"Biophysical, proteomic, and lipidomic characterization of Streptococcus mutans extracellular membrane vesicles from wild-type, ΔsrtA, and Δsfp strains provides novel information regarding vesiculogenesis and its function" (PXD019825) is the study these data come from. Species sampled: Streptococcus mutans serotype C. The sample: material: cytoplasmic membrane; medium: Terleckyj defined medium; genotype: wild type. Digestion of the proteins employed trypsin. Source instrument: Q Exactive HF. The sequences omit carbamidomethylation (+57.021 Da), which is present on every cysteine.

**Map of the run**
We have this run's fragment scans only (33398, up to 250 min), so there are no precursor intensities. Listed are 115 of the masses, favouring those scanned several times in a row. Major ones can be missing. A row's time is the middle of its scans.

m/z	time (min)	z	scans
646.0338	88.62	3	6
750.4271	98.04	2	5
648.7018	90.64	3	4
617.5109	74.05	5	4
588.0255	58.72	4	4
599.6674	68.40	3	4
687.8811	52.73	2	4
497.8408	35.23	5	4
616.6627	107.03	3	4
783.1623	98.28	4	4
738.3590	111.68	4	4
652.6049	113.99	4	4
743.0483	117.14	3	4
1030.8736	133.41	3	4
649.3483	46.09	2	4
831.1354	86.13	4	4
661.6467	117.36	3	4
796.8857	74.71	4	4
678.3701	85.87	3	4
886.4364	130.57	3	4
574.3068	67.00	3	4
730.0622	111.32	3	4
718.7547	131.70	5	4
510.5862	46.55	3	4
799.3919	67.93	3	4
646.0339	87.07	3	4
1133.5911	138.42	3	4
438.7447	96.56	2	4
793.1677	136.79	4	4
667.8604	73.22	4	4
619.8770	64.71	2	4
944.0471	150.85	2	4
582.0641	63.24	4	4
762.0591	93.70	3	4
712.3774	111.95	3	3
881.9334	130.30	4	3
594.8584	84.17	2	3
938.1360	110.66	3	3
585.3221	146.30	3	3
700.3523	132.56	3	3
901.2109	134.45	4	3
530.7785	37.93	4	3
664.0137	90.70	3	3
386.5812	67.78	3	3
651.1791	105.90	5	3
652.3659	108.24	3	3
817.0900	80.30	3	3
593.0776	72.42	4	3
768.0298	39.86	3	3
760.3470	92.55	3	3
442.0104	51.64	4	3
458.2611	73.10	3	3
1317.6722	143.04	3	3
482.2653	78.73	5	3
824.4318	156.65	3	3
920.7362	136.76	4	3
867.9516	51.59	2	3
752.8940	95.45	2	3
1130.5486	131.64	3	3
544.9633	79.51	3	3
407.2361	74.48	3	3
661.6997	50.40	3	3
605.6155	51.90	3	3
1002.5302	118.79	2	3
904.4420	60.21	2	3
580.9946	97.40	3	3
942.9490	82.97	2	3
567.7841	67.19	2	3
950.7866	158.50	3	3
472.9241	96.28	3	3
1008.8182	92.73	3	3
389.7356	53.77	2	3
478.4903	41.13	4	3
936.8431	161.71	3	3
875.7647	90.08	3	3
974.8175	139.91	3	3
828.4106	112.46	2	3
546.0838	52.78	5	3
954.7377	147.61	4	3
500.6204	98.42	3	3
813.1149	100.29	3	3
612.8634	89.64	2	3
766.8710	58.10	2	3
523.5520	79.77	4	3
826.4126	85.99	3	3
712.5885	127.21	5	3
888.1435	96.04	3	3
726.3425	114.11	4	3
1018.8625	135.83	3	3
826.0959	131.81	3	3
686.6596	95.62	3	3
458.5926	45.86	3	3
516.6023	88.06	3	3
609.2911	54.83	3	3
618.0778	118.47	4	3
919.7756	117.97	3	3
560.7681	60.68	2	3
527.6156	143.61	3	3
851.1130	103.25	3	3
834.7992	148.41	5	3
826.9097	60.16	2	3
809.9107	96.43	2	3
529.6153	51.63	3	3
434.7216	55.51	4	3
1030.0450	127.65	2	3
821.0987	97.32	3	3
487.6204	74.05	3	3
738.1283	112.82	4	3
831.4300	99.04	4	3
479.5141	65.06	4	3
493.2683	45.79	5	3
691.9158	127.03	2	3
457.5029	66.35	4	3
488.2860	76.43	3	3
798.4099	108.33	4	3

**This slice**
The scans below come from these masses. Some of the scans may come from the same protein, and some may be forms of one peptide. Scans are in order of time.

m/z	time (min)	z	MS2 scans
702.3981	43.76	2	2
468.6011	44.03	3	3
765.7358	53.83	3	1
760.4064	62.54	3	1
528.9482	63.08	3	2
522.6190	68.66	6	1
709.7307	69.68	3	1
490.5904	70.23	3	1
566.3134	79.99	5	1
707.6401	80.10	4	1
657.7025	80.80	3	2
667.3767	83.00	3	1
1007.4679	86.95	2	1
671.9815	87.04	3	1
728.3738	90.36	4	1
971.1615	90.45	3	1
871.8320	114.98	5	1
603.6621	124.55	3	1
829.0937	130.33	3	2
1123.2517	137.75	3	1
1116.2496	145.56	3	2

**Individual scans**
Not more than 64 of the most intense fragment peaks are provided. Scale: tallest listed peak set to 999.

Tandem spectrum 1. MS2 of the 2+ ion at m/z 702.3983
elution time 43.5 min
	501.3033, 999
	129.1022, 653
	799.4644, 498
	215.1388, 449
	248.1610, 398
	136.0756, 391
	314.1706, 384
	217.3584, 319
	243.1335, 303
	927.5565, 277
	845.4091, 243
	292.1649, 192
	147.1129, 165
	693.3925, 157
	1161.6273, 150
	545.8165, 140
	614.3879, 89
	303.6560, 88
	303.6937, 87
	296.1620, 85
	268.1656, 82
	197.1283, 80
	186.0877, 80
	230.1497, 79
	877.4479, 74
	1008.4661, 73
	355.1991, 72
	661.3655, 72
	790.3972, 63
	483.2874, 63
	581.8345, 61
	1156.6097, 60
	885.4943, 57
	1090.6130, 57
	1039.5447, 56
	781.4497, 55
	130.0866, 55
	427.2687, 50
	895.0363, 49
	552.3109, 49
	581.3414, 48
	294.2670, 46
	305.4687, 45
Sequences that fit:
  ELAYKGQIPGVTK, 99%
From: Small ribosomal subunit protein uS14 (rpsZ, Q8DS26)
Matched peaks:
  147.1129 y1
  248.1610 y2
  501.3033 y5
  614.3879 y6
  799.4644 y8
  927.5565 y9
  1090.6130 y10
  545.8165 y10++
  581.3414 y11++
  243.1335 b2
  314.1706 b3
  790.3972 b7
  129.1022 y1-H2O
  130.0866 y1-NH3
  230.1497 y2-H2O
  483.2874 y5-H2O
  781.4497 y8-H2O
  296.1620 b3-H2O
  885.4943 b8-H2O
  1039.5447 b10-H2O
  215.1388 a2
  693.3925 precursor-H2O++
  186.0877 int(GQ)
  268.1656 int(IPG)
  292.1649 int(YK)
  355.1991 int(PGVT)
  427.2687 int(KGQI)
  136.0756 imm Y

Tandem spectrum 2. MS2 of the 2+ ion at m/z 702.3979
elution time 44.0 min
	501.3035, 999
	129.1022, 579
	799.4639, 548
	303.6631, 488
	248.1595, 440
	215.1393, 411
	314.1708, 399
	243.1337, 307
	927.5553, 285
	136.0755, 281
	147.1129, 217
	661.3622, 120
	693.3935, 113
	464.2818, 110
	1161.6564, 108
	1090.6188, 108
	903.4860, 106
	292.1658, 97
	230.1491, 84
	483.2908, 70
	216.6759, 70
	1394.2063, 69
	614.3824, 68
Same precursor as scan 1. Recurring here: that scan's b3, y1, y2, y5, y6, y8, y9 and y10.
Sequences that fit:
  ELAYKGQIPGVTK, 99%
From: Small ribosomal subunit protein uS14 (rpsZ, Q8DS26)
Matched peaks:
  147.1129 y1
  248.1595 y2
  501.3035 y5
  614.3824 y6
  799.4639 y8
  927.5553 y9
  464.2818 y9++
  1090.6188 y10
  1161.6564 y11
  243.1337 b2
  314.1708 b3
  903.4860 b8
  129.1022 y1-H2O
  230.1491 y2-H2O
  483.2908 y5-H2O
  215.1393 a2
  693.3935 precursor-H2O++
  292.1658 int(YK)
  136.0755 imm Y

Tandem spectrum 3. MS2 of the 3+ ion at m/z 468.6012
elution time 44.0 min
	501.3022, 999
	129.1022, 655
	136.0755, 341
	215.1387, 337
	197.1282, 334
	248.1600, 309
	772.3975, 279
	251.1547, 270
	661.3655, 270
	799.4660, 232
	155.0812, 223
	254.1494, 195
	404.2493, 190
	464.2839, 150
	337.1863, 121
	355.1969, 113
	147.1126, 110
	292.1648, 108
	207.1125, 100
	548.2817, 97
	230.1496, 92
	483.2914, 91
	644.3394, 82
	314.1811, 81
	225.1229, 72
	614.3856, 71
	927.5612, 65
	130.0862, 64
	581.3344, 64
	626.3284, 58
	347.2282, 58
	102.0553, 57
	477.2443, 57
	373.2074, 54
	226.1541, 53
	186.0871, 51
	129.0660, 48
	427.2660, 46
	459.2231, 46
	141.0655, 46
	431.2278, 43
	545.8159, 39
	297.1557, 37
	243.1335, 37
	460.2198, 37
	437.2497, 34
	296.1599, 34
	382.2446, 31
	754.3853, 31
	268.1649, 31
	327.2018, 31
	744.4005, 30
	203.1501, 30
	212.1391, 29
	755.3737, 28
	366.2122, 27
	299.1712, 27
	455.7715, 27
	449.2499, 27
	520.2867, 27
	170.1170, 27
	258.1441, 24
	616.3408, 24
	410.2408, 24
The same neutral mass as scan 1, in a different charge state. Shared peaks include that scan's y1, y2, y5, y6, y8, y9, y10++ and y11++.
Sequences that fit:
  ELAYKGQIPGVTK, 99%
From: Small ribosomal subunit protein uS14 (rpsZ, Q8DS26)
Matched peaks:
  147.1126 y1
  248.1600 y2
  347.2282 y3
  404.2493 y4
  501.3022 y5
  251.1547 y5++
  614.3856 y6
  799.4660 y8
  927.5612 y9
  464.2839 y9++
  545.8159 y10++
  581.3344 y11++
  243.1335 b2
  129.1022 y1-H2O
  130.0862 y1-NH3
  230.1496 y2-H2O
  483.2914 y5-H2O
  455.7715 y9-NH3++
  225.1229 b2-H2O
  296.1599 b3-H2O
  459.2231 b4-H2O
  644.3394 b6-H2O
  772.3975 b7-H2O
  520.2867 b10-H2O++
  102.0553 a1
  215.1387 a2
  155.0812 int(PG)
  186.0871 int(GQ)
  254.1494 int(PGV)
  258.1441 int(GVT)
  268.1649 int(IPG)
  292.1648 int(YK)
  299.1712 int(GQI)
  314.1811 int(KGQ)
  355.1969 int(PGVT)
  427.2660 int(KGQI)
  477.2443 int(YKGQ)
  136.0755 imm Y

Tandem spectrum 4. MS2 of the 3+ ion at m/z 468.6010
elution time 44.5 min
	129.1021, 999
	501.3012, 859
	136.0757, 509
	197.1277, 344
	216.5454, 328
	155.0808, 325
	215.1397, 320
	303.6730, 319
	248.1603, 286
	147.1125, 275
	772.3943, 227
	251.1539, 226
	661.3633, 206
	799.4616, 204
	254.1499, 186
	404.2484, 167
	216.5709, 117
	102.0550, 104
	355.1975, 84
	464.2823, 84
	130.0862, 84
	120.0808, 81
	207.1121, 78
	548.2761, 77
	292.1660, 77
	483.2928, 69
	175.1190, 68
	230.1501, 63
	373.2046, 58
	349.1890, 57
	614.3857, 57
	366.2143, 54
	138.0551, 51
Same neutral mass as scan 2, at another charge. The peaks in common include scan 2's y1, y2, y5, y6, y8 and y9++.
Sequences that fit:
  ELAYKGQIPGVTK, 99%
From: Small ribosomal subunit protein uS14 (rpsZ, Q8DS26)
Matched peaks:
  147.1125 y1
  248.1603 y2
  404.2484 y4
  501.3012 y5
  251.1539 y5++
  614.3857 y6
  799.4616 y8
  464.2823 y9++
  129.1021 y1-H2O
  130.0862 y1-NH3
  230.1501 y2-H2O
  483.2928 y5-H2O
  772.3943 b7-H2O
  102.0550 a1
  215.1397 a2
  155.0808 int(PG)
  254.1499 int(PGV)
  292.1660 int(YK)
  355.1975 int(PGVT)
  136.0757 imm Y

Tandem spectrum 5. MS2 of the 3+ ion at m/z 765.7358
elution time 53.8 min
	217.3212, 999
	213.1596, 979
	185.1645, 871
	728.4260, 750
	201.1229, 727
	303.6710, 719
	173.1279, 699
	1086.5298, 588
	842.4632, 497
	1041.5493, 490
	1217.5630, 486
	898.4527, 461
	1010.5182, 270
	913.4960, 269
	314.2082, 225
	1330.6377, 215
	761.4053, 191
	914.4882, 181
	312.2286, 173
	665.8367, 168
Sequences that fit:
  IVVMDKGHM[Oxidation]VQQANPTELLR, 65%
  IVVM[Oxidation]DKGHMVQQANPTELLR, 20%
From: Quaternary amine transport ATP-binding protein (IGS65_007385, A0AAX1K1G4)
Matched peaks (top candidate):
  728.4260 y6
  842.4632 y7
  913.4960 y8
  1041.5493 y9
  213.1596 b2
  312.2286 b3
  185.1645 a2

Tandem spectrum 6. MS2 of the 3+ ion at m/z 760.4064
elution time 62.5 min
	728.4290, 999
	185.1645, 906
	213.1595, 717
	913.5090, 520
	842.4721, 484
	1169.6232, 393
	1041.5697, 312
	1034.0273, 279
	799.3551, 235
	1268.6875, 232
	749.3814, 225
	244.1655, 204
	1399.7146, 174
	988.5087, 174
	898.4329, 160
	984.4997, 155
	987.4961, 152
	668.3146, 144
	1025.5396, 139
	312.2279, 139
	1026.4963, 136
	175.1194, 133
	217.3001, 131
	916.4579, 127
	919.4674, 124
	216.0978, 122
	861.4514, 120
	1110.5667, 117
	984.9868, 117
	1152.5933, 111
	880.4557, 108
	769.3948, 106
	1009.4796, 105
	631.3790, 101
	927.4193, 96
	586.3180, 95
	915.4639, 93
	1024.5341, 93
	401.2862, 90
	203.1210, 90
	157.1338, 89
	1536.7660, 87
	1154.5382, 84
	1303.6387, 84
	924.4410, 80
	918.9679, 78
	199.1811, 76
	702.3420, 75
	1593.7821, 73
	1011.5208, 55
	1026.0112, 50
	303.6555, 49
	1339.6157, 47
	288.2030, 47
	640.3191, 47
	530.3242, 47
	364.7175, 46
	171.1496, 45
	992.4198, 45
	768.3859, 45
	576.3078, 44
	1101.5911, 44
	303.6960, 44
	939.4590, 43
Sequences that fit:
  IVVMDKGHMVQQANPTELLR, 99%
From: Quaternary amine transport ATP-binding protein (IGS65_007385, A0AAX1K1G4)
Matched peaks:
  175.1194 y1
  288.2030 y2
  401.2862 y3
  530.3242 y4
  631.3790 y5
  728.4290 y6
  364.7175 y6++
  842.4721 y7
  913.5090 y8
  1041.5697 y9
  1169.6232 y10
  1268.6875 y11
  1399.7146 y12
  1536.7660 y13
  861.4514 y15++
  918.9679 y16++
  984.4997 y17++
  1034.0273 y18++
  213.1595 b2
  312.2279 b3
  880.4557 b8
  1011.5208 b9
  1110.5667 b10
  1024.5341 y9-NH3
  1152.5933 y10-NH3
  576.3078 y10-H2O++
  987.4961 b18-H2O++
  185.1645 a2
  919.4674 y16++ 13C

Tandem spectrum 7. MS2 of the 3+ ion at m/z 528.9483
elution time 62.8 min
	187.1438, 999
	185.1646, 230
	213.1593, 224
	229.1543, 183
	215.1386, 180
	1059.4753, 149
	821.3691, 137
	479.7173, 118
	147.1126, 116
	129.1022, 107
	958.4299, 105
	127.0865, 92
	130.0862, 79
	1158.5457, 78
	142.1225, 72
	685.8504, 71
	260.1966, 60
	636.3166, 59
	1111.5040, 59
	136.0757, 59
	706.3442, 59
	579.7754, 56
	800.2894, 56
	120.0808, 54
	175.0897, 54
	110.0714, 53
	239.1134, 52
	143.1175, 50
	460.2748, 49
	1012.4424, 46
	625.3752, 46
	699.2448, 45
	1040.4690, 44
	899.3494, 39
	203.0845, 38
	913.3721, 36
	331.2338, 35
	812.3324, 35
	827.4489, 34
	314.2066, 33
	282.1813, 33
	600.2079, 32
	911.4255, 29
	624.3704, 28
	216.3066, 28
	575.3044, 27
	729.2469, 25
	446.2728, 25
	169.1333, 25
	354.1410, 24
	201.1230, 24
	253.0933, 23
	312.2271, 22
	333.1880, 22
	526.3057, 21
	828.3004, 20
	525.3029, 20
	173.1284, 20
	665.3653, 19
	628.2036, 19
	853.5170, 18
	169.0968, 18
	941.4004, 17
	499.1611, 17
Sequences that fit:
  TIVLVTHDMDEALK, 99%
From: Quaternary amine transport ATP-binding protein (IGS65_007385, A0AAX1K1G4)
Matched peaks:
  147.1126 y1
  260.1966 y2
  331.2338 y3
  460.2748 y4
  575.3044 y5
  706.3442 y6
  821.3691 y7
  958.4299 y8
  479.7173 y8++
  1059.4753 y9
  1158.5457 y10
  579.7754 y10++
  636.3166 y11++
  685.8504 y12++
  215.1386 b2
  314.2066 b3
  129.1022 y1-H2O
  130.0862 y1-NH3
  941.4004 y8-NH3
  187.1438 a2
  173.1284 int(VT-CO)
  185.1646 int(IV-CO)
  201.1230 int(VT)
  213.1593 int(IV)
  239.1134 int(TH)
  253.0933 int(HD)
  312.2271 int(VLV)
  354.1410 int(THD)
  499.1611 int(HDMD)
  110.0714 imm H

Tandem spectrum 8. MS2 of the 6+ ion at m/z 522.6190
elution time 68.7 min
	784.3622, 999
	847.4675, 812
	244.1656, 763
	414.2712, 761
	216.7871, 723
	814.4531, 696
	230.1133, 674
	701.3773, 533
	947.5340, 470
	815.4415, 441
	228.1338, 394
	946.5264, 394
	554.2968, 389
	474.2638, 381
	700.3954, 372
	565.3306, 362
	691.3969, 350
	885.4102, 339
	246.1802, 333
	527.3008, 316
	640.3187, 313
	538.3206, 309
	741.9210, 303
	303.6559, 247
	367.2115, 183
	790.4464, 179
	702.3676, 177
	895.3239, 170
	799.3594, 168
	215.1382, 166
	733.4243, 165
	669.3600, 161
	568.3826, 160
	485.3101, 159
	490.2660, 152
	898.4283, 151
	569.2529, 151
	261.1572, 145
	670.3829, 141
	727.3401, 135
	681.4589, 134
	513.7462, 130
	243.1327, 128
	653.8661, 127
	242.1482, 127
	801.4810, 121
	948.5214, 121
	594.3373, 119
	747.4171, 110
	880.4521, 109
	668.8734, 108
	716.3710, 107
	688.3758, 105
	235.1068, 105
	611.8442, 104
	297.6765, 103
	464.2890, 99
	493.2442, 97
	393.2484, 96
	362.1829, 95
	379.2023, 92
Sequences that fit:
  IVVMDKGHMVQQANPTELLRHPATAFVK, 90%
From: Quaternary amine transport ATP-binding protein (IGS65_007385, A0AAX1K1G4)
Matched peaks:
  246.1802 y2
  393.2484 y3
  464.2890 y4
  565.3306 y5
  733.4243 y7
  367.2115 y7++
  691.3969 y12++
  741.9210 y13++
  790.4464 y14++
  527.3008 y14+++
  847.4675 y15++
  702.3676 b19+++
  669.3600 b6-NH3

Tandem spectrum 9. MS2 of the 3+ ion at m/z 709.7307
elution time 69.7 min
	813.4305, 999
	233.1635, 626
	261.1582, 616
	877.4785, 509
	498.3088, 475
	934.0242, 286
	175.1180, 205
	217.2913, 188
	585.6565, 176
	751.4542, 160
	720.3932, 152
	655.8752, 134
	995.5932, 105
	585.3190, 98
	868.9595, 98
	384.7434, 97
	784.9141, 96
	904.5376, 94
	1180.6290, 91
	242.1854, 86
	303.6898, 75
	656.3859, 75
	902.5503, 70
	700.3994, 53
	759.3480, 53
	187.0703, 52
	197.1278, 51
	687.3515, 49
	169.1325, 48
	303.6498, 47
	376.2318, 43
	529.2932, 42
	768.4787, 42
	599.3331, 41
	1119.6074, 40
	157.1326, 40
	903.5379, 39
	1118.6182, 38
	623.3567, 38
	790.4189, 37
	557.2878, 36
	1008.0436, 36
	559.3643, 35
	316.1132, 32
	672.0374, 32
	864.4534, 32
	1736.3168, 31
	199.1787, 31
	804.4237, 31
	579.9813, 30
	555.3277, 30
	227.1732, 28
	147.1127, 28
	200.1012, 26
Sequences that fit:
  IFIKGEEISDLNPVQLRR, 90%
From: Quaternary amine transport ATP-binding protein (IGS65_007385, A0AAX1K1G4)
Matched peaks:
  175.1180 y1
  768.4787 y6
  384.7434 y6++
  995.5932 y8
  498.3088 y8++
  599.3331 y10++
  655.8752 y11++
  720.3932 y12++
  784.9141 y13++
  813.4305 y14++
  877.4785 y15++
  585.3190 y15+++
  934.0242 y16++
  672.0374 y17+++
  261.1582 b2
  559.3643 b5
  555.3277 y4-NH3
  751.4542 y6-NH3
  376.2318 y6-NH3++
  1180.6290 y10-NH3
  804.4237 y14-H2O++
  868.9595 y15-NH3++
  233.1635 a2
  169.1325 int(PV-CO)
  187.0703 int(GE)
  197.1278 int(PV)
  242.1854 int(IK)
  316.1132 int(GEE)
  585.6565 y15+++ 13C

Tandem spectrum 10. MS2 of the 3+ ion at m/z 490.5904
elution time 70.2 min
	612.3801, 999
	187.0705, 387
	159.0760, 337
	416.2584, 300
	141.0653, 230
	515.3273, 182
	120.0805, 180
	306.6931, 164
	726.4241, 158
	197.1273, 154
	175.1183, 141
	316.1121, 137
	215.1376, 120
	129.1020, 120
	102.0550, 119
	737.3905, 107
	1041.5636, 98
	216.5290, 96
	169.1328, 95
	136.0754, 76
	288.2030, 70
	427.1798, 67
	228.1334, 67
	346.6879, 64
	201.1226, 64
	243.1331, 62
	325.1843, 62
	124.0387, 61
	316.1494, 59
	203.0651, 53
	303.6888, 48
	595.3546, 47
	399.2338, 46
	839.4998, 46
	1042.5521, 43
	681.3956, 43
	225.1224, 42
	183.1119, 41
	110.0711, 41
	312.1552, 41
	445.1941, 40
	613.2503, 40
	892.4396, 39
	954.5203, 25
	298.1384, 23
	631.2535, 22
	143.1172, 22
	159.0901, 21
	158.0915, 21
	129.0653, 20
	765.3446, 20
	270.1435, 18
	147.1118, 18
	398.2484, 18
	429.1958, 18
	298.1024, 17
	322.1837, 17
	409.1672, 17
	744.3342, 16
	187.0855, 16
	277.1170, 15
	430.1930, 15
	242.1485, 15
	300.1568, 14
Sequences that fit:
  GEEISDLNPVQLR, 99%
From: Quaternary amine transport ATP-binding protein (IGS65_007385, A0AAX1K1G4)
Matched peaks:
  175.1183 y1
  288.2030 y2
  416.2584 y3
  515.3273 y4
  612.3801 y5
  306.6931 y5++
  726.4241 y6
  839.4998 y7
  1041.5636 y9
  187.0705 b2
  316.1121 b3
  429.1958 b4
  631.2535 b6
  744.3342 b7
  158.0915 y1-NH3
  398.2484 y3-H2O
  399.2338 y3-NH3
  595.3546 y5-NH3
  298.1024 b3-H2O
  159.0760 a2
  169.1328 int(PV-CO)
  183.1119 int(IS-H2O)
  197.1273 int(PV)
  201.1226 int(IS)
  203.0651 int(SD)
  215.1376 int(EI-CO)
  225.1224 int(EI-H2O)
  228.1334 int(LN)
  242.1485 int(QL)
  243.1331 int(EI)
  298.1384 int(ISD-H2O)
  316.1494 int(ISD)
  325.1843 int(LNP)
  430.1930 int(SDLN)
  445.1941 int(EISD)
  102.0550 imm E

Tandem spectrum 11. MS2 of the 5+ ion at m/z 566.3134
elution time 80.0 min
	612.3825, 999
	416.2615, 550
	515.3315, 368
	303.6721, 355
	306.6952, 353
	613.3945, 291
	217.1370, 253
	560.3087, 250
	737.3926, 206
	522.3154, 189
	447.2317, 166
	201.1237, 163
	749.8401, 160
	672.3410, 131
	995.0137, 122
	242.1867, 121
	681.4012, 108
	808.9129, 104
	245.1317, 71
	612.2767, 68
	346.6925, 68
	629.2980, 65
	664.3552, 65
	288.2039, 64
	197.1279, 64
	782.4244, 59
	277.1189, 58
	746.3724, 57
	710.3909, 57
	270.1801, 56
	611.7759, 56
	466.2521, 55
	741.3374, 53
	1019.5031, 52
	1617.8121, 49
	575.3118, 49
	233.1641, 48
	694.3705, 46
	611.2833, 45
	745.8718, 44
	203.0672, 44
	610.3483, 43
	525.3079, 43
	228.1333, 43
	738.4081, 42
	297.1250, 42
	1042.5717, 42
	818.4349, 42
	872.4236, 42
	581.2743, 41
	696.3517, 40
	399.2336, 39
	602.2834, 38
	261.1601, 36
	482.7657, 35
Relative to scan 10, this peptide measures about 1357.78 Da heavier. The peaks in common include that scan's y2, y3, y4, y5 and y5++.
Sequences that fit:
  MLKPSN[Deamidated]GKIFIKGEEISDLNPVQLR, 85%
From: Quaternary amine transport ATP-binding protein (IGS65_007385, A0AAX1K1G4)
Matched peaks:
  288.2039 y2
  416.2615 y3
  515.3315 y4
  612.3825 y5
  306.6952 y5++
  245.1317 b2
  672.3410 b6
  995.0137 b18++
  399.2336 y3-NH3
  217.1370 a2
  197.1279 int(PV)
  201.1237 int(IS)
  203.0672 int(SN[Deamidated])
  228.1333 int(LN)
  233.1641 int(IF-CO)
  242.1867 int(LK)
  261.1601 int(IF)

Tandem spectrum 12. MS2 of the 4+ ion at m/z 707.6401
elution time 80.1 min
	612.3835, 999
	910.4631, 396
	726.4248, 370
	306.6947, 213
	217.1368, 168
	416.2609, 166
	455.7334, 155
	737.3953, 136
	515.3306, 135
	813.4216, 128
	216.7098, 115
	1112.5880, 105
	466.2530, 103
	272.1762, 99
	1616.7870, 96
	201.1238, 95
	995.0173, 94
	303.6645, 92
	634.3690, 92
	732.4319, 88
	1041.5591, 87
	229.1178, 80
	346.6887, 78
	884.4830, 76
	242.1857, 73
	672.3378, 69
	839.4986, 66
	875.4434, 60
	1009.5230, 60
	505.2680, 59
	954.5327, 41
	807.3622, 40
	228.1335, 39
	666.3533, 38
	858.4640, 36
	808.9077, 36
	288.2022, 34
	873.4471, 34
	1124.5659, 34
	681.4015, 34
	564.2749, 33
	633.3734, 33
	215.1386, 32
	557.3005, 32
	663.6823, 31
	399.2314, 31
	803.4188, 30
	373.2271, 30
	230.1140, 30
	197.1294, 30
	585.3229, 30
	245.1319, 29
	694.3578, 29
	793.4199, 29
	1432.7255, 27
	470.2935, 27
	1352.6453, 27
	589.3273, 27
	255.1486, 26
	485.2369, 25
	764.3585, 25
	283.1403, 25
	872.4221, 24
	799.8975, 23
Same neutral mass as scan 11, at another charge and at about the same time. Recurring here: that scan's b2, b6, b18++, y2, y3, y4, y5 and y5++.
Sequences that fit:
  MLKPSN[Deamidated]GKIFIKGEEISDLNPVQLR, 90%
From: Quaternary amine transport ATP-binding protein (IGS65_007385, A0AAX1K1G4)
Matched peaks:
  288.2022 y2
  416.2609 y3
  515.3306 y4
  612.3835 y5
  306.6947 y5++
  726.4248 y6
  839.4986 y7
  954.5327 y8
  1041.5591 y9
  245.1319 b2
  373.2271 b3
  672.3378 b6
  995.0173 b18++
  663.6823 b18+++
  399.2314 y3-NH3
  217.1368 a2
  197.1294 int(PV)
  201.1238 int(IS)
  228.1335 int(LN)
  229.1178 int(DL)
  242.1857 int(LK)
  485.2369 int(PSN[Deamidated]GK)

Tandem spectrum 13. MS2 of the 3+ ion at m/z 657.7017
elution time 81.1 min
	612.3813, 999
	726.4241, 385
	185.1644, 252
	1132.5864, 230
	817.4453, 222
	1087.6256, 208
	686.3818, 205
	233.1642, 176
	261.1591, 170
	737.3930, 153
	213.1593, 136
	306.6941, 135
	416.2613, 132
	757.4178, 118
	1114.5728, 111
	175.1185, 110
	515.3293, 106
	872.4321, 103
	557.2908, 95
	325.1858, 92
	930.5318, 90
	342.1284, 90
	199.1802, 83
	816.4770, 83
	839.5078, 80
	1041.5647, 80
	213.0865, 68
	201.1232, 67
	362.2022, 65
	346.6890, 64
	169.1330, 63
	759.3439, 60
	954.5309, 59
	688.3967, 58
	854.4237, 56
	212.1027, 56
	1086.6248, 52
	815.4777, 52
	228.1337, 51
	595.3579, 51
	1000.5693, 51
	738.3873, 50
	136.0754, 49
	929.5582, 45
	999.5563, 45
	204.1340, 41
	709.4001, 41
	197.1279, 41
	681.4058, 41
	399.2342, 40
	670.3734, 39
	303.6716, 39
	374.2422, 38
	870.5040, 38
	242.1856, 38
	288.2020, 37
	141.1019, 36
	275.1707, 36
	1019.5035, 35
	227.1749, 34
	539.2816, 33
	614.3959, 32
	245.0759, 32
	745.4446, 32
Against scan 9, this peptide measures about 156.09 Da lighter. The peaks in common include scan 9's b2 and y1. Moved by the same mass, divided by the ion's charge: scan 9's y6 to 612.3813 (y5 here), y6++ to 306.6941 (y5++ here), y8 to 839.5078 (y7 here).
Sequences that fit:
  IFIKGEEISDLNPVQLR, 99%
From: Quaternary amine transport ATP-binding protein (IGS65_007385, A0AAX1K1G4)
Matched peaks:
  175.1185 y1
  288.2020 y2
  416.2613 y3
  515.3293 y4
  612.3813 y5
  306.6941 y5++
  726.4241 y6
  839.5078 y7
  954.5309 y8
  1041.5647 y9
  261.1591 b2
  374.2422 b3
  688.3967 b6
  817.4453 b7
  930.5318 b8
  1132.5864 b10
  399.2342 y3-NH3
  595.3579 y5-NH3
  709.4001 y6-NH3
  999.5563 b9-H2O
  1114.5728 b10-H2O
  233.1642 a2
  169.1330 int(PV-CO)
  197.1279 int(PV)
  201.1232 int(IS)
  212.1027 int(NP)
  228.1337 int(LN)
  242.1856 int(IK)
  325.1858 int(LNP)

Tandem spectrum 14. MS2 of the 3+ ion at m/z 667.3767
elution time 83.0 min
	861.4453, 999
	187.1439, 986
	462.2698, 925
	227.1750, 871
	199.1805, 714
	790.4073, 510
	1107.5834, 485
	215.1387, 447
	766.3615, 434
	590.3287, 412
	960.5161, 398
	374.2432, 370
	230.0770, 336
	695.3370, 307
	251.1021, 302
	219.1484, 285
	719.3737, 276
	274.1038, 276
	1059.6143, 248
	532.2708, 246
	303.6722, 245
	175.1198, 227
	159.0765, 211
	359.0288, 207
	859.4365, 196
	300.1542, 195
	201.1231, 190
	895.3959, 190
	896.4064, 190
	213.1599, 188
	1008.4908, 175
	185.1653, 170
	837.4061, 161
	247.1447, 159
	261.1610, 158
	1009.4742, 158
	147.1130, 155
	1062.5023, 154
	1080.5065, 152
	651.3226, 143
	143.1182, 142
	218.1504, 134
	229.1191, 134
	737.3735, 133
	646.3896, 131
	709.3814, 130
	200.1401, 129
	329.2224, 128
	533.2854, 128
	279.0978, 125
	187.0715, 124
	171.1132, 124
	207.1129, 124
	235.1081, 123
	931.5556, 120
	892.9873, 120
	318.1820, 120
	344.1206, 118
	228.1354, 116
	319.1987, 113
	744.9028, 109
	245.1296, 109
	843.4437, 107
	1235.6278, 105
Sequences that fit: unknown

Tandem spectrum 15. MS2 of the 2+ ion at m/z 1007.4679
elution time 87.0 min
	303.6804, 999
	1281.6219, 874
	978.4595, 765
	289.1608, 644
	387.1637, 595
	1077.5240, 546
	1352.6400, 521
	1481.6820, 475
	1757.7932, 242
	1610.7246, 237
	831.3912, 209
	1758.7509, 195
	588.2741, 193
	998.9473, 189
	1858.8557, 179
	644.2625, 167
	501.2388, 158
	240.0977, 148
Sequences that fit:
  QQFEEAGFVFSGVSPDNR, 99%
From: CTP synthase (pyrG, Q8DWG1)
Matched peaks:
  289.1608 y2
  501.2388 y4
  588.2741 y5
  831.3912 y8
  978.4595 y9
  1077.5240 y10
  1281.6219 y12
  1352.6400 y13
  1481.6820 y14
  1757.7932 y16
  1610.7246 b15
  240.0977 b2-NH3
  387.1637 b3-NH3
  644.2625 b5-H2O
  998.9473 precursor-NH3++

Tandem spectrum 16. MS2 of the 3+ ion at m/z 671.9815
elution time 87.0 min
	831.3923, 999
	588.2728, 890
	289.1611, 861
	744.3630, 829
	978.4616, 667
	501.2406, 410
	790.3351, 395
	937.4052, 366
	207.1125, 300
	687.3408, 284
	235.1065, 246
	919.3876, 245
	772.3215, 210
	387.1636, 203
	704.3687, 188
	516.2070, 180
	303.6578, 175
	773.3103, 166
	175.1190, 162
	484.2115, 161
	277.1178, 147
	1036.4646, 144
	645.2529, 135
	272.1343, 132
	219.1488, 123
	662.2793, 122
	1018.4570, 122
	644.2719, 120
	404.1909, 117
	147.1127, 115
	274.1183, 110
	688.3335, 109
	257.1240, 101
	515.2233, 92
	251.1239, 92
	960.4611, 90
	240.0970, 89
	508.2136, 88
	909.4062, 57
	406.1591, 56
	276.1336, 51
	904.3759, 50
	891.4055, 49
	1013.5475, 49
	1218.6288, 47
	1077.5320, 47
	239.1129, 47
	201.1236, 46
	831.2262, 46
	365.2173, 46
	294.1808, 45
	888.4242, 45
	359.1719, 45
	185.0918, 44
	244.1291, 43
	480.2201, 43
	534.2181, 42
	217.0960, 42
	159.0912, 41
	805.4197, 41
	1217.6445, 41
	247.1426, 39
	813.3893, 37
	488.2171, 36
The same neutral mass as scan 15, in a different charge state and at about the same time. Shared peaks include scan 15's y2, y4, y5, y8, y9 and y10.
Sequences that fit:
  QQFEEAGFVFSGVSPDNR, 99%
From: CTP synthase (pyrG, Q8DWG1)
Matched peaks:
  175.1190 y1
  289.1611 y2
  501.2406 y4
  251.1239 y4++
  588.2728 y5
  687.3408 y6
  744.3630 y7
  831.3923 y8
  978.4616 y9
  1077.5320 y10
  257.1240 b2
  404.1909 b3
  662.2793 b5
  790.3351 b7
  937.4052 b8
  1036.4646 b9
  272.1343 y2-NH3
  484.2115 y4-NH3
  813.3893 y8-H2O
  239.1129 b2-H2O
  240.0970 b2-NH3
  387.1636 b3-NH3
  515.2233 b4-H2O
  516.2070 b4-NH3
  644.2719 b5-H2O
  645.2529 b5-NH3
  772.3215 b7-H2O
  773.3103 b7-NH3
  919.3876 b8-H2O
  1018.4570 b9-H2O
  909.4062 a8
  185.0918 int(SP)
  207.1125 int(FS-CO)
  217.0960 int(FS-H2O)
  219.1488 int(FV-CO)
  235.1065 int(FS)
  244.1291 int(SGV)
  247.1426 int(FV)
  276.1336 int(QF)
  277.1178 int(FE)
  406.1591 int(FEE)
  534.2181 int(QFEE)

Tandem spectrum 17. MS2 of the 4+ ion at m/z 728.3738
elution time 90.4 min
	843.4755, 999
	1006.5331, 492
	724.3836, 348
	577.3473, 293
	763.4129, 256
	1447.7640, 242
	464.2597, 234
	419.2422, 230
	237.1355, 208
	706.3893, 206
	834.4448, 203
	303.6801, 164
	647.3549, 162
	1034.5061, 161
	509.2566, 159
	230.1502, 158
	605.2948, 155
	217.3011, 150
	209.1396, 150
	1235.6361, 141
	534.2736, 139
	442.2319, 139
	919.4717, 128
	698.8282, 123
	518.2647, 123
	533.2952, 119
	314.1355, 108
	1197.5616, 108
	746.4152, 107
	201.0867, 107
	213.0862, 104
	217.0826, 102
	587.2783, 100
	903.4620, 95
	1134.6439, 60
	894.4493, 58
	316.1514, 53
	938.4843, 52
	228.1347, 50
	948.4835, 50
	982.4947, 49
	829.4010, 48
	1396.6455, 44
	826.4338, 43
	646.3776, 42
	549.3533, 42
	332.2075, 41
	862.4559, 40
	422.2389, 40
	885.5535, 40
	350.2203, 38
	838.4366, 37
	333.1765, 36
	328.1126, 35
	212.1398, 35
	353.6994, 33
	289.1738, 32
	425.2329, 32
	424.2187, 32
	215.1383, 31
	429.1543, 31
Sequences that fit:
  HVLNLEGANSAELDPDTKYPVIDIMR, 99%
From: CTP synthase (pyrG, Q8DWG1)
Matched peaks:
  419.2422 y3
  534.2736 y4
  647.3549 y5
  746.4152 y6
  843.4755 y7
  422.2389 y7++
  1006.5331 y8
  1134.6439 y9
  1447.7640 y12
  724.3836 y12++
  838.4366 y14++
  938.4843 y16++
  237.1355 b2
  350.2203 b3
  464.2597 b4
  577.3473 b5
  289.1738 b5++
  706.3893 b6
  353.6994 b6++
  763.4129 b7
  834.4448 b8
  948.4835 b9
  518.2647 b10++
  1034.5061 b19++
  826.4338 y7-NH3
  894.4493 y15-NH3++
  332.2075 b3-H2O
  509.2566 b10-H2O++
  829.4010 b16-H2O++
  209.1396 a2
  549.3533 a5
  201.0867 int(AE)
  212.1398 int(TK-H2O)
  213.0862 int(DP)
  228.1347 int(LN)
  230.1502 int(TK)
  314.1355 int(PDT)
  328.1126 int(DPD)
  442.2319 int(PDTK)
  605.2948 int(PDTKY)
Probably mixed in: SEVQSIEDVYDGDTISLDAK, 3+, precursor 728.68. Ions: b2 217.0826, b3 316.1514, y3 333.1765, y5 533.2952, y6 646.3776, y8 862.4559, y9 919.4717, y11 1197.5616

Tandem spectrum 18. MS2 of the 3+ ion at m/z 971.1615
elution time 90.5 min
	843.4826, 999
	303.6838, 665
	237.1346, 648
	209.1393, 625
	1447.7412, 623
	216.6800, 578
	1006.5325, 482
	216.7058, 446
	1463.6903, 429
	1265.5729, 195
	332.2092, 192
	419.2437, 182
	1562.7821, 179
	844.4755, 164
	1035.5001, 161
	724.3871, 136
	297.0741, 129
Sequences that fit:
  HVLNLEGANSAELDPDTKYPVIDIMR as its M+1 isotope, 60%
From: CTP synthase (pyrG, Q8DWG1), if the peptide is right
Matched peaks:
  419.2437 y3
  843.4826 y7
  1006.5325 y8
  1447.7412 y12
  724.3871 y12++
  1562.7821 y13
  237.1346 b2
  1463.6903 b14
  332.2092 b3-H2O
  209.1393 a2

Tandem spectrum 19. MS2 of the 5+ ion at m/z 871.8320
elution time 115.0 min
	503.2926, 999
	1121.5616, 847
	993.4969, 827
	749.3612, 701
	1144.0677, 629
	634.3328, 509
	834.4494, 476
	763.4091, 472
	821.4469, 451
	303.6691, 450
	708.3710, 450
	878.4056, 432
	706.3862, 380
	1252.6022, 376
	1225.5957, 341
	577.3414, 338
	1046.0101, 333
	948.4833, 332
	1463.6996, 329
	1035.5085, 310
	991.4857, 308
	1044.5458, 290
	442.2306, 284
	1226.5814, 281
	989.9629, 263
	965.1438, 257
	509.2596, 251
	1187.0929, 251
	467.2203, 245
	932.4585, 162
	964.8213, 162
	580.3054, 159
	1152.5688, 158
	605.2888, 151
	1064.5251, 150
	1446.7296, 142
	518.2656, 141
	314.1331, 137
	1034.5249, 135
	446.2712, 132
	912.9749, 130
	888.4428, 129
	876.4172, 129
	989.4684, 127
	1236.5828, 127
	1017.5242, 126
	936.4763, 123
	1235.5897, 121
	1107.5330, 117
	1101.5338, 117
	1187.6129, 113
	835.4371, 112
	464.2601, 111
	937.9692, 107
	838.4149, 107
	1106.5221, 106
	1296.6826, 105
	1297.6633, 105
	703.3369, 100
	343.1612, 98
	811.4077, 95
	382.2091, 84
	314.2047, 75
Sequences that fit:
  HVLNLEGANSAELDPDTKYPVIDIMRDQIDIEDMGGTLR as its M+1 isotope, 99%
From: CTP synthase (pyrG, Q8DWG1)
Matched peaks:
  446.2712 y4
  503.2926 y5
  634.3328 y6
  749.3612 y7
  878.4056 y8
  991.4857 y9
  1106.5221 y10
  989.4684 y17++
  1046.0101 y18++
  1144.0677 y20++
  1225.5957 y21++
  464.2601 b4
  577.3414 b5
  706.3862 b6
  763.4091 b7
  382.2091 b7++
  834.4494 b8
  948.4833 b9
  1035.5085 b10
  518.2656 b10++
  1235.5897 b12
  1463.6996 b14
  838.4149 b16++
  1446.7296 b26++
  964.8213 b26+++
  1017.5242 b10-H2O
  509.2596 b10-H2O++
  314.1331 int(PDT)
  442.2306 int(PDTK)
  605.2888 int(PDTKY)
  989.9629 y17++ 13C
  1107.5330 y10 13C
  1236.5828 b12 13C

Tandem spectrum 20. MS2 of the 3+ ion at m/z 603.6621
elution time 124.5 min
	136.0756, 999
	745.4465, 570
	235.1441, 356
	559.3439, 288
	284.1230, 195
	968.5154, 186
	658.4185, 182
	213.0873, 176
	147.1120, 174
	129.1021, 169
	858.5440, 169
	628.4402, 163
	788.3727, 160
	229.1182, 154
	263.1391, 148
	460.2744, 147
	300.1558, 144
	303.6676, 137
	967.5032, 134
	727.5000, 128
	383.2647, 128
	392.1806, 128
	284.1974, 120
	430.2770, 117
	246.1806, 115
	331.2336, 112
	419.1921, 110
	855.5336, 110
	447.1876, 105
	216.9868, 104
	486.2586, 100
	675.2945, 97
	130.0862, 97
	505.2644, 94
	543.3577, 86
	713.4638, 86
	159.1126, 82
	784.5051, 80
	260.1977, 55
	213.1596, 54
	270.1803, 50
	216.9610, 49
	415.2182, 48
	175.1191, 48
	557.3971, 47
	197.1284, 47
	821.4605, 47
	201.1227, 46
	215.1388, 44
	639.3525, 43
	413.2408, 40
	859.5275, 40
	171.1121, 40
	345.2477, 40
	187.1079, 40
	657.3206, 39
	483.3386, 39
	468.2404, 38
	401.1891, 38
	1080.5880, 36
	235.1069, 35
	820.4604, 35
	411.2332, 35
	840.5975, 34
Sequences that fit:
  YVELPDAYLSVVEALK, 99%
From: CTP synthase (pyrG, Q8DWG1)
Matched peaks:
  147.1120 y1
  260.1977 y2
  331.2336 y3
  460.2744 y4
  559.3439 y5
  658.4185 y6
  745.4465 y7
  858.5440 y8
  263.1391 b2
  392.1806 b3
  505.2644 b4
  788.3727 b7
  129.1021 y1-H2O
  130.0862 y1-NH3
  235.1441 a2
  159.1126 int(SV-CO)
  187.1079 int(SV)
  201.1227 int(LS)
  213.0873 int(PD)
  229.1182 int(VE)
  235.1069 int(AY)
  284.1230 int(PDA)
  300.1558 int(VEA)
  413.2408 int(VEAL)
  415.2182 int(SVVE)
  447.1876 int(PDAY)
  136.0756 imm Y

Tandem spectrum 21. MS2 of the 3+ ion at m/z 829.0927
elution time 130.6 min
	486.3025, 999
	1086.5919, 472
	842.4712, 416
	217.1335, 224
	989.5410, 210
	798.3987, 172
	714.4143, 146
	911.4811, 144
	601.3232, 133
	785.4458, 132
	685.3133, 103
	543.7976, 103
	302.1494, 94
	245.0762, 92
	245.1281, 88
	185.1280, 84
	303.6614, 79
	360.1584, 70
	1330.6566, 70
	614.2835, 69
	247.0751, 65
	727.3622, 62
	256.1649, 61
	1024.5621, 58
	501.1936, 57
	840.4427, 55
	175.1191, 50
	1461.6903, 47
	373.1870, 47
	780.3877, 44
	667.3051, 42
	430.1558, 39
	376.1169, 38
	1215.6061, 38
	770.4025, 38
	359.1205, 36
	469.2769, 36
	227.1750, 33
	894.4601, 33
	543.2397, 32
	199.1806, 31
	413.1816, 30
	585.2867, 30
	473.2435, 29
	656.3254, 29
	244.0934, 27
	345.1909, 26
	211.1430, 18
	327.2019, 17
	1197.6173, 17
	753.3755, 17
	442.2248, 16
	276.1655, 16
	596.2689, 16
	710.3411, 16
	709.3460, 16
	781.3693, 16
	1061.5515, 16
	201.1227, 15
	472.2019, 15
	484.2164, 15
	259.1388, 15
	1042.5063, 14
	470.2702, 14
Sequences that fit:
  ALAADQDIILMDEPFGALDPITR, 99%
From: Quaternary amine transport ATP-binding protein (IGS65_007385, A0AAX1K1G4)
Matched peaks:
  175.1191 y1
  276.1655 y2
  486.3025 y4
  601.3232 y5
  714.4143 y6
  785.4458 y7
  842.4712 y8
  989.5410 y9
  1086.5919 y10
  543.7976 y10++
  1330.6566 y12
  1461.6903 y13
  185.1280 b2
  256.1649 b3
  327.2019 b4
  442.2248 b5
  685.3133 b7
  798.3987 b8
  911.4811 b9
  1024.5621 b10
  259.1388 y2-NH3
  469.2769 y4-NH3
  1197.6173 y11-H2O
  667.3051 b7-H2O
  780.3877 b8-H2O
  781.3693 b8-NH3
  894.4601 b9-NH3
  770.4025 a8
  199.1806 int(II-CO)
  211.1430 int(PI)
  217.1335 int(PF-CO)
  227.1750 int(II)
  244.0934 int(DQ)
  245.0762 int(DE)
  245.1281 int(PF)
  247.0751 int(MD)
  302.1494 int(PFG)
  359.1205 int(DQD)
  360.1584 int(LMD)
  373.1870 int(PFGA)
  376.1169 int(MDE)
  430.1558 int(ADQD)
  472.2019 int(DQDI)
  473.2435 int(ILMD)

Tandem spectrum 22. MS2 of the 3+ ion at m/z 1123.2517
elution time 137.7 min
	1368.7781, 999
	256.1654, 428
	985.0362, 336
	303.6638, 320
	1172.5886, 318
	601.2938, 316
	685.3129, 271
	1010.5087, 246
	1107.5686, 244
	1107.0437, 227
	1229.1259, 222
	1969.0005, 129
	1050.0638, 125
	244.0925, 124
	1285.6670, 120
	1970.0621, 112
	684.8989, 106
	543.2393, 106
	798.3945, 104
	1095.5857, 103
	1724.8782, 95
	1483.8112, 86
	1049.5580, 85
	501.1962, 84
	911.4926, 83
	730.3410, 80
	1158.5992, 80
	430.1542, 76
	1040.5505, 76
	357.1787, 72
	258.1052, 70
Relative to scan 21, this peptide measures about 882.48 Da heavier. Shared peaks include scan 21's b3, b7, b8 and b9. Moved by the same mass, divided by the ion's charge: scan 21's y4 to 1368.7781 (y12 here), y5 to 1483.8112 (y13 here), y10++ to 985.0362 (y18++ here).
Sequences that fit:
  ALAADQDIILMDEPFGALDPITREGLQDLVK, 90%
From: Quaternary amine transport ATP-binding protein (IGS65_007385, A0AAX1K1G4)
Matched peaks:
  1368.7781 y12
  684.8989 y12++
  1483.8112 y13
  985.0362 y18++
  1049.5580 y19++
  1172.5886 y21++
  1229.1259 y22++
  1285.6670 y23++
  256.1654 b3
  685.3129 b7
  798.3945 b8
  911.4926 b9
  1040.5505 y19-H2O++
  244.0925 int(DQ)
  258.1052 int(AAD)
  430.1542 int(ADQD)
  601.2938 int(PFGALD)
  1050.0638 y19++ 13C

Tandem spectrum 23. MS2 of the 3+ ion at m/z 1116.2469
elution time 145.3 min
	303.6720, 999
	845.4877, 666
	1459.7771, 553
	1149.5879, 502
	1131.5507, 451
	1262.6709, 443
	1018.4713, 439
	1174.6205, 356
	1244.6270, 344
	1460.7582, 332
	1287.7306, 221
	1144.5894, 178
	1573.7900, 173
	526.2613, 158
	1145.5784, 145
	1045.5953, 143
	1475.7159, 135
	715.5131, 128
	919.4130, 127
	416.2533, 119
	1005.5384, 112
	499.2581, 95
Sequences that fit:
  RAATTTDSDVIITEVGGTVGDIESLPFLEALR, 90%
From: CTP synthase (pyrG, Q8DWG1)
Matched peaks:
  845.4877 y7
  1045.5953 y9
  1174.6205 y10
  1287.7306 y11
  1459.7771 y13
  919.4130 b9
  1018.4713 b10
  1131.5507 b11
  1244.6270 b12
  1573.7900 b15

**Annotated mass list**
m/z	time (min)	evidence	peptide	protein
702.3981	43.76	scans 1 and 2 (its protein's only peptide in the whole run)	ELAYKGQIPGVTK	rpsZ (rests on one peptide)
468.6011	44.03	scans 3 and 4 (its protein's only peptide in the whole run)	ELAYKGQIPGVTK	rpsZ (rests on one peptide)
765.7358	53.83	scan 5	IVVMDKGHM[Oxidation]VQQANPTELLR (site uncertain)	Quaternary amine transport ATP-binding protein (A0AAX1K1G4)
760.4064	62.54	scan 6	IVVMDKGHMVQQANPTELLR	Quaternary amine transport ATP-binding protein (A0AAX1K1G4)
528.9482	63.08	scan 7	TIVLVTHDMDEALK	Quaternary amine transport ATP-binding protein (A0AAX1K1G4)
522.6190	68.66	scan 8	IVVMDKGHMVQQANPTELLRHPATAFVK	Quaternary amine transport ATP-binding protein (A0AAX1K1G4)
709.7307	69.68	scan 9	IFIKGEEISDLNPVQLRR	Quaternary amine transport ATP-binding protein (A0AAX1K1G4)
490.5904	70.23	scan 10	GEEISDLNPVQLR	Quaternary amine transport ATP-binding protein (A0AAX1K1G4)
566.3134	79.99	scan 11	MLKPSN[Deamidated]GKIFIKGEEISDLNPVQLR	Quaternary amine transport ATP-binding protein (A0AAX1K1G4)
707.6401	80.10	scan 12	MLKPSN[Deamidated]GKIFIKGEEISDLNPVQLR	Quaternary amine transport ATP-binding protein (A0AAX1K1G4)
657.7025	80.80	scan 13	IFIKGEEISDLNPVQLR	Quaternary amine transport ATP-binding protein (A0AAX1K1G4)
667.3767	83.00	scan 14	unknown	-
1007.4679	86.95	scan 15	QQFEEAGFVFSGVSPDNR	pyrG
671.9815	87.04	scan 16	QQFEEAGFVFSGVSPDNR	pyrG
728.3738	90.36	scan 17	HVLNLEGANSAELDPDTKYPVIDIMR	pyrG
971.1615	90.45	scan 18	HVLNLEGANSAELDPDTKYPVIDIMR as its M+1 isotope (uncertain)	pyrG, if the peptide is right
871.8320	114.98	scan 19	HVLNLEGANSAELDPDTKYPVIDIMRDQIDIEDMGGTLR as its M+1 isotope	pyrG
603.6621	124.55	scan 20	YVELPDAYLSVVEALK	pyrG
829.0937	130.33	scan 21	ALAADQDIILMDEPFGALDPITR	Quaternary amine transport ATP-binding protein (A0AAX1K1G4)
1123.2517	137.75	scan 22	ALAADQDIILMDEPFGALDPITREGLQDLVK	Quaternary amine transport ATP-binding protein (A0AAX1K1G4)
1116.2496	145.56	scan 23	RAATTTDSDVIITEVGGTVGDIESLPFLEALR	pyrG

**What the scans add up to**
- Scans 5, 6, 7, 8, 9, 10, 11, 12, 13, 21 and 22: 9 peptides of Quaternary amine transport ATP-binding protein (IGS65_007385, A0AAX1K1G4). These scans cover residues 55-80, 153-183, 192-205 and 210-237 of its 383 residues.
- Scans 15, 16, 17, 19, 20 and 23: 5 peptides of CTP synthase (pyrG, Q8DWG1). These scans cover residues 128-159, 299-314, 394-432 and 472-489 of its 536 residues. Scan 18 may belong here too.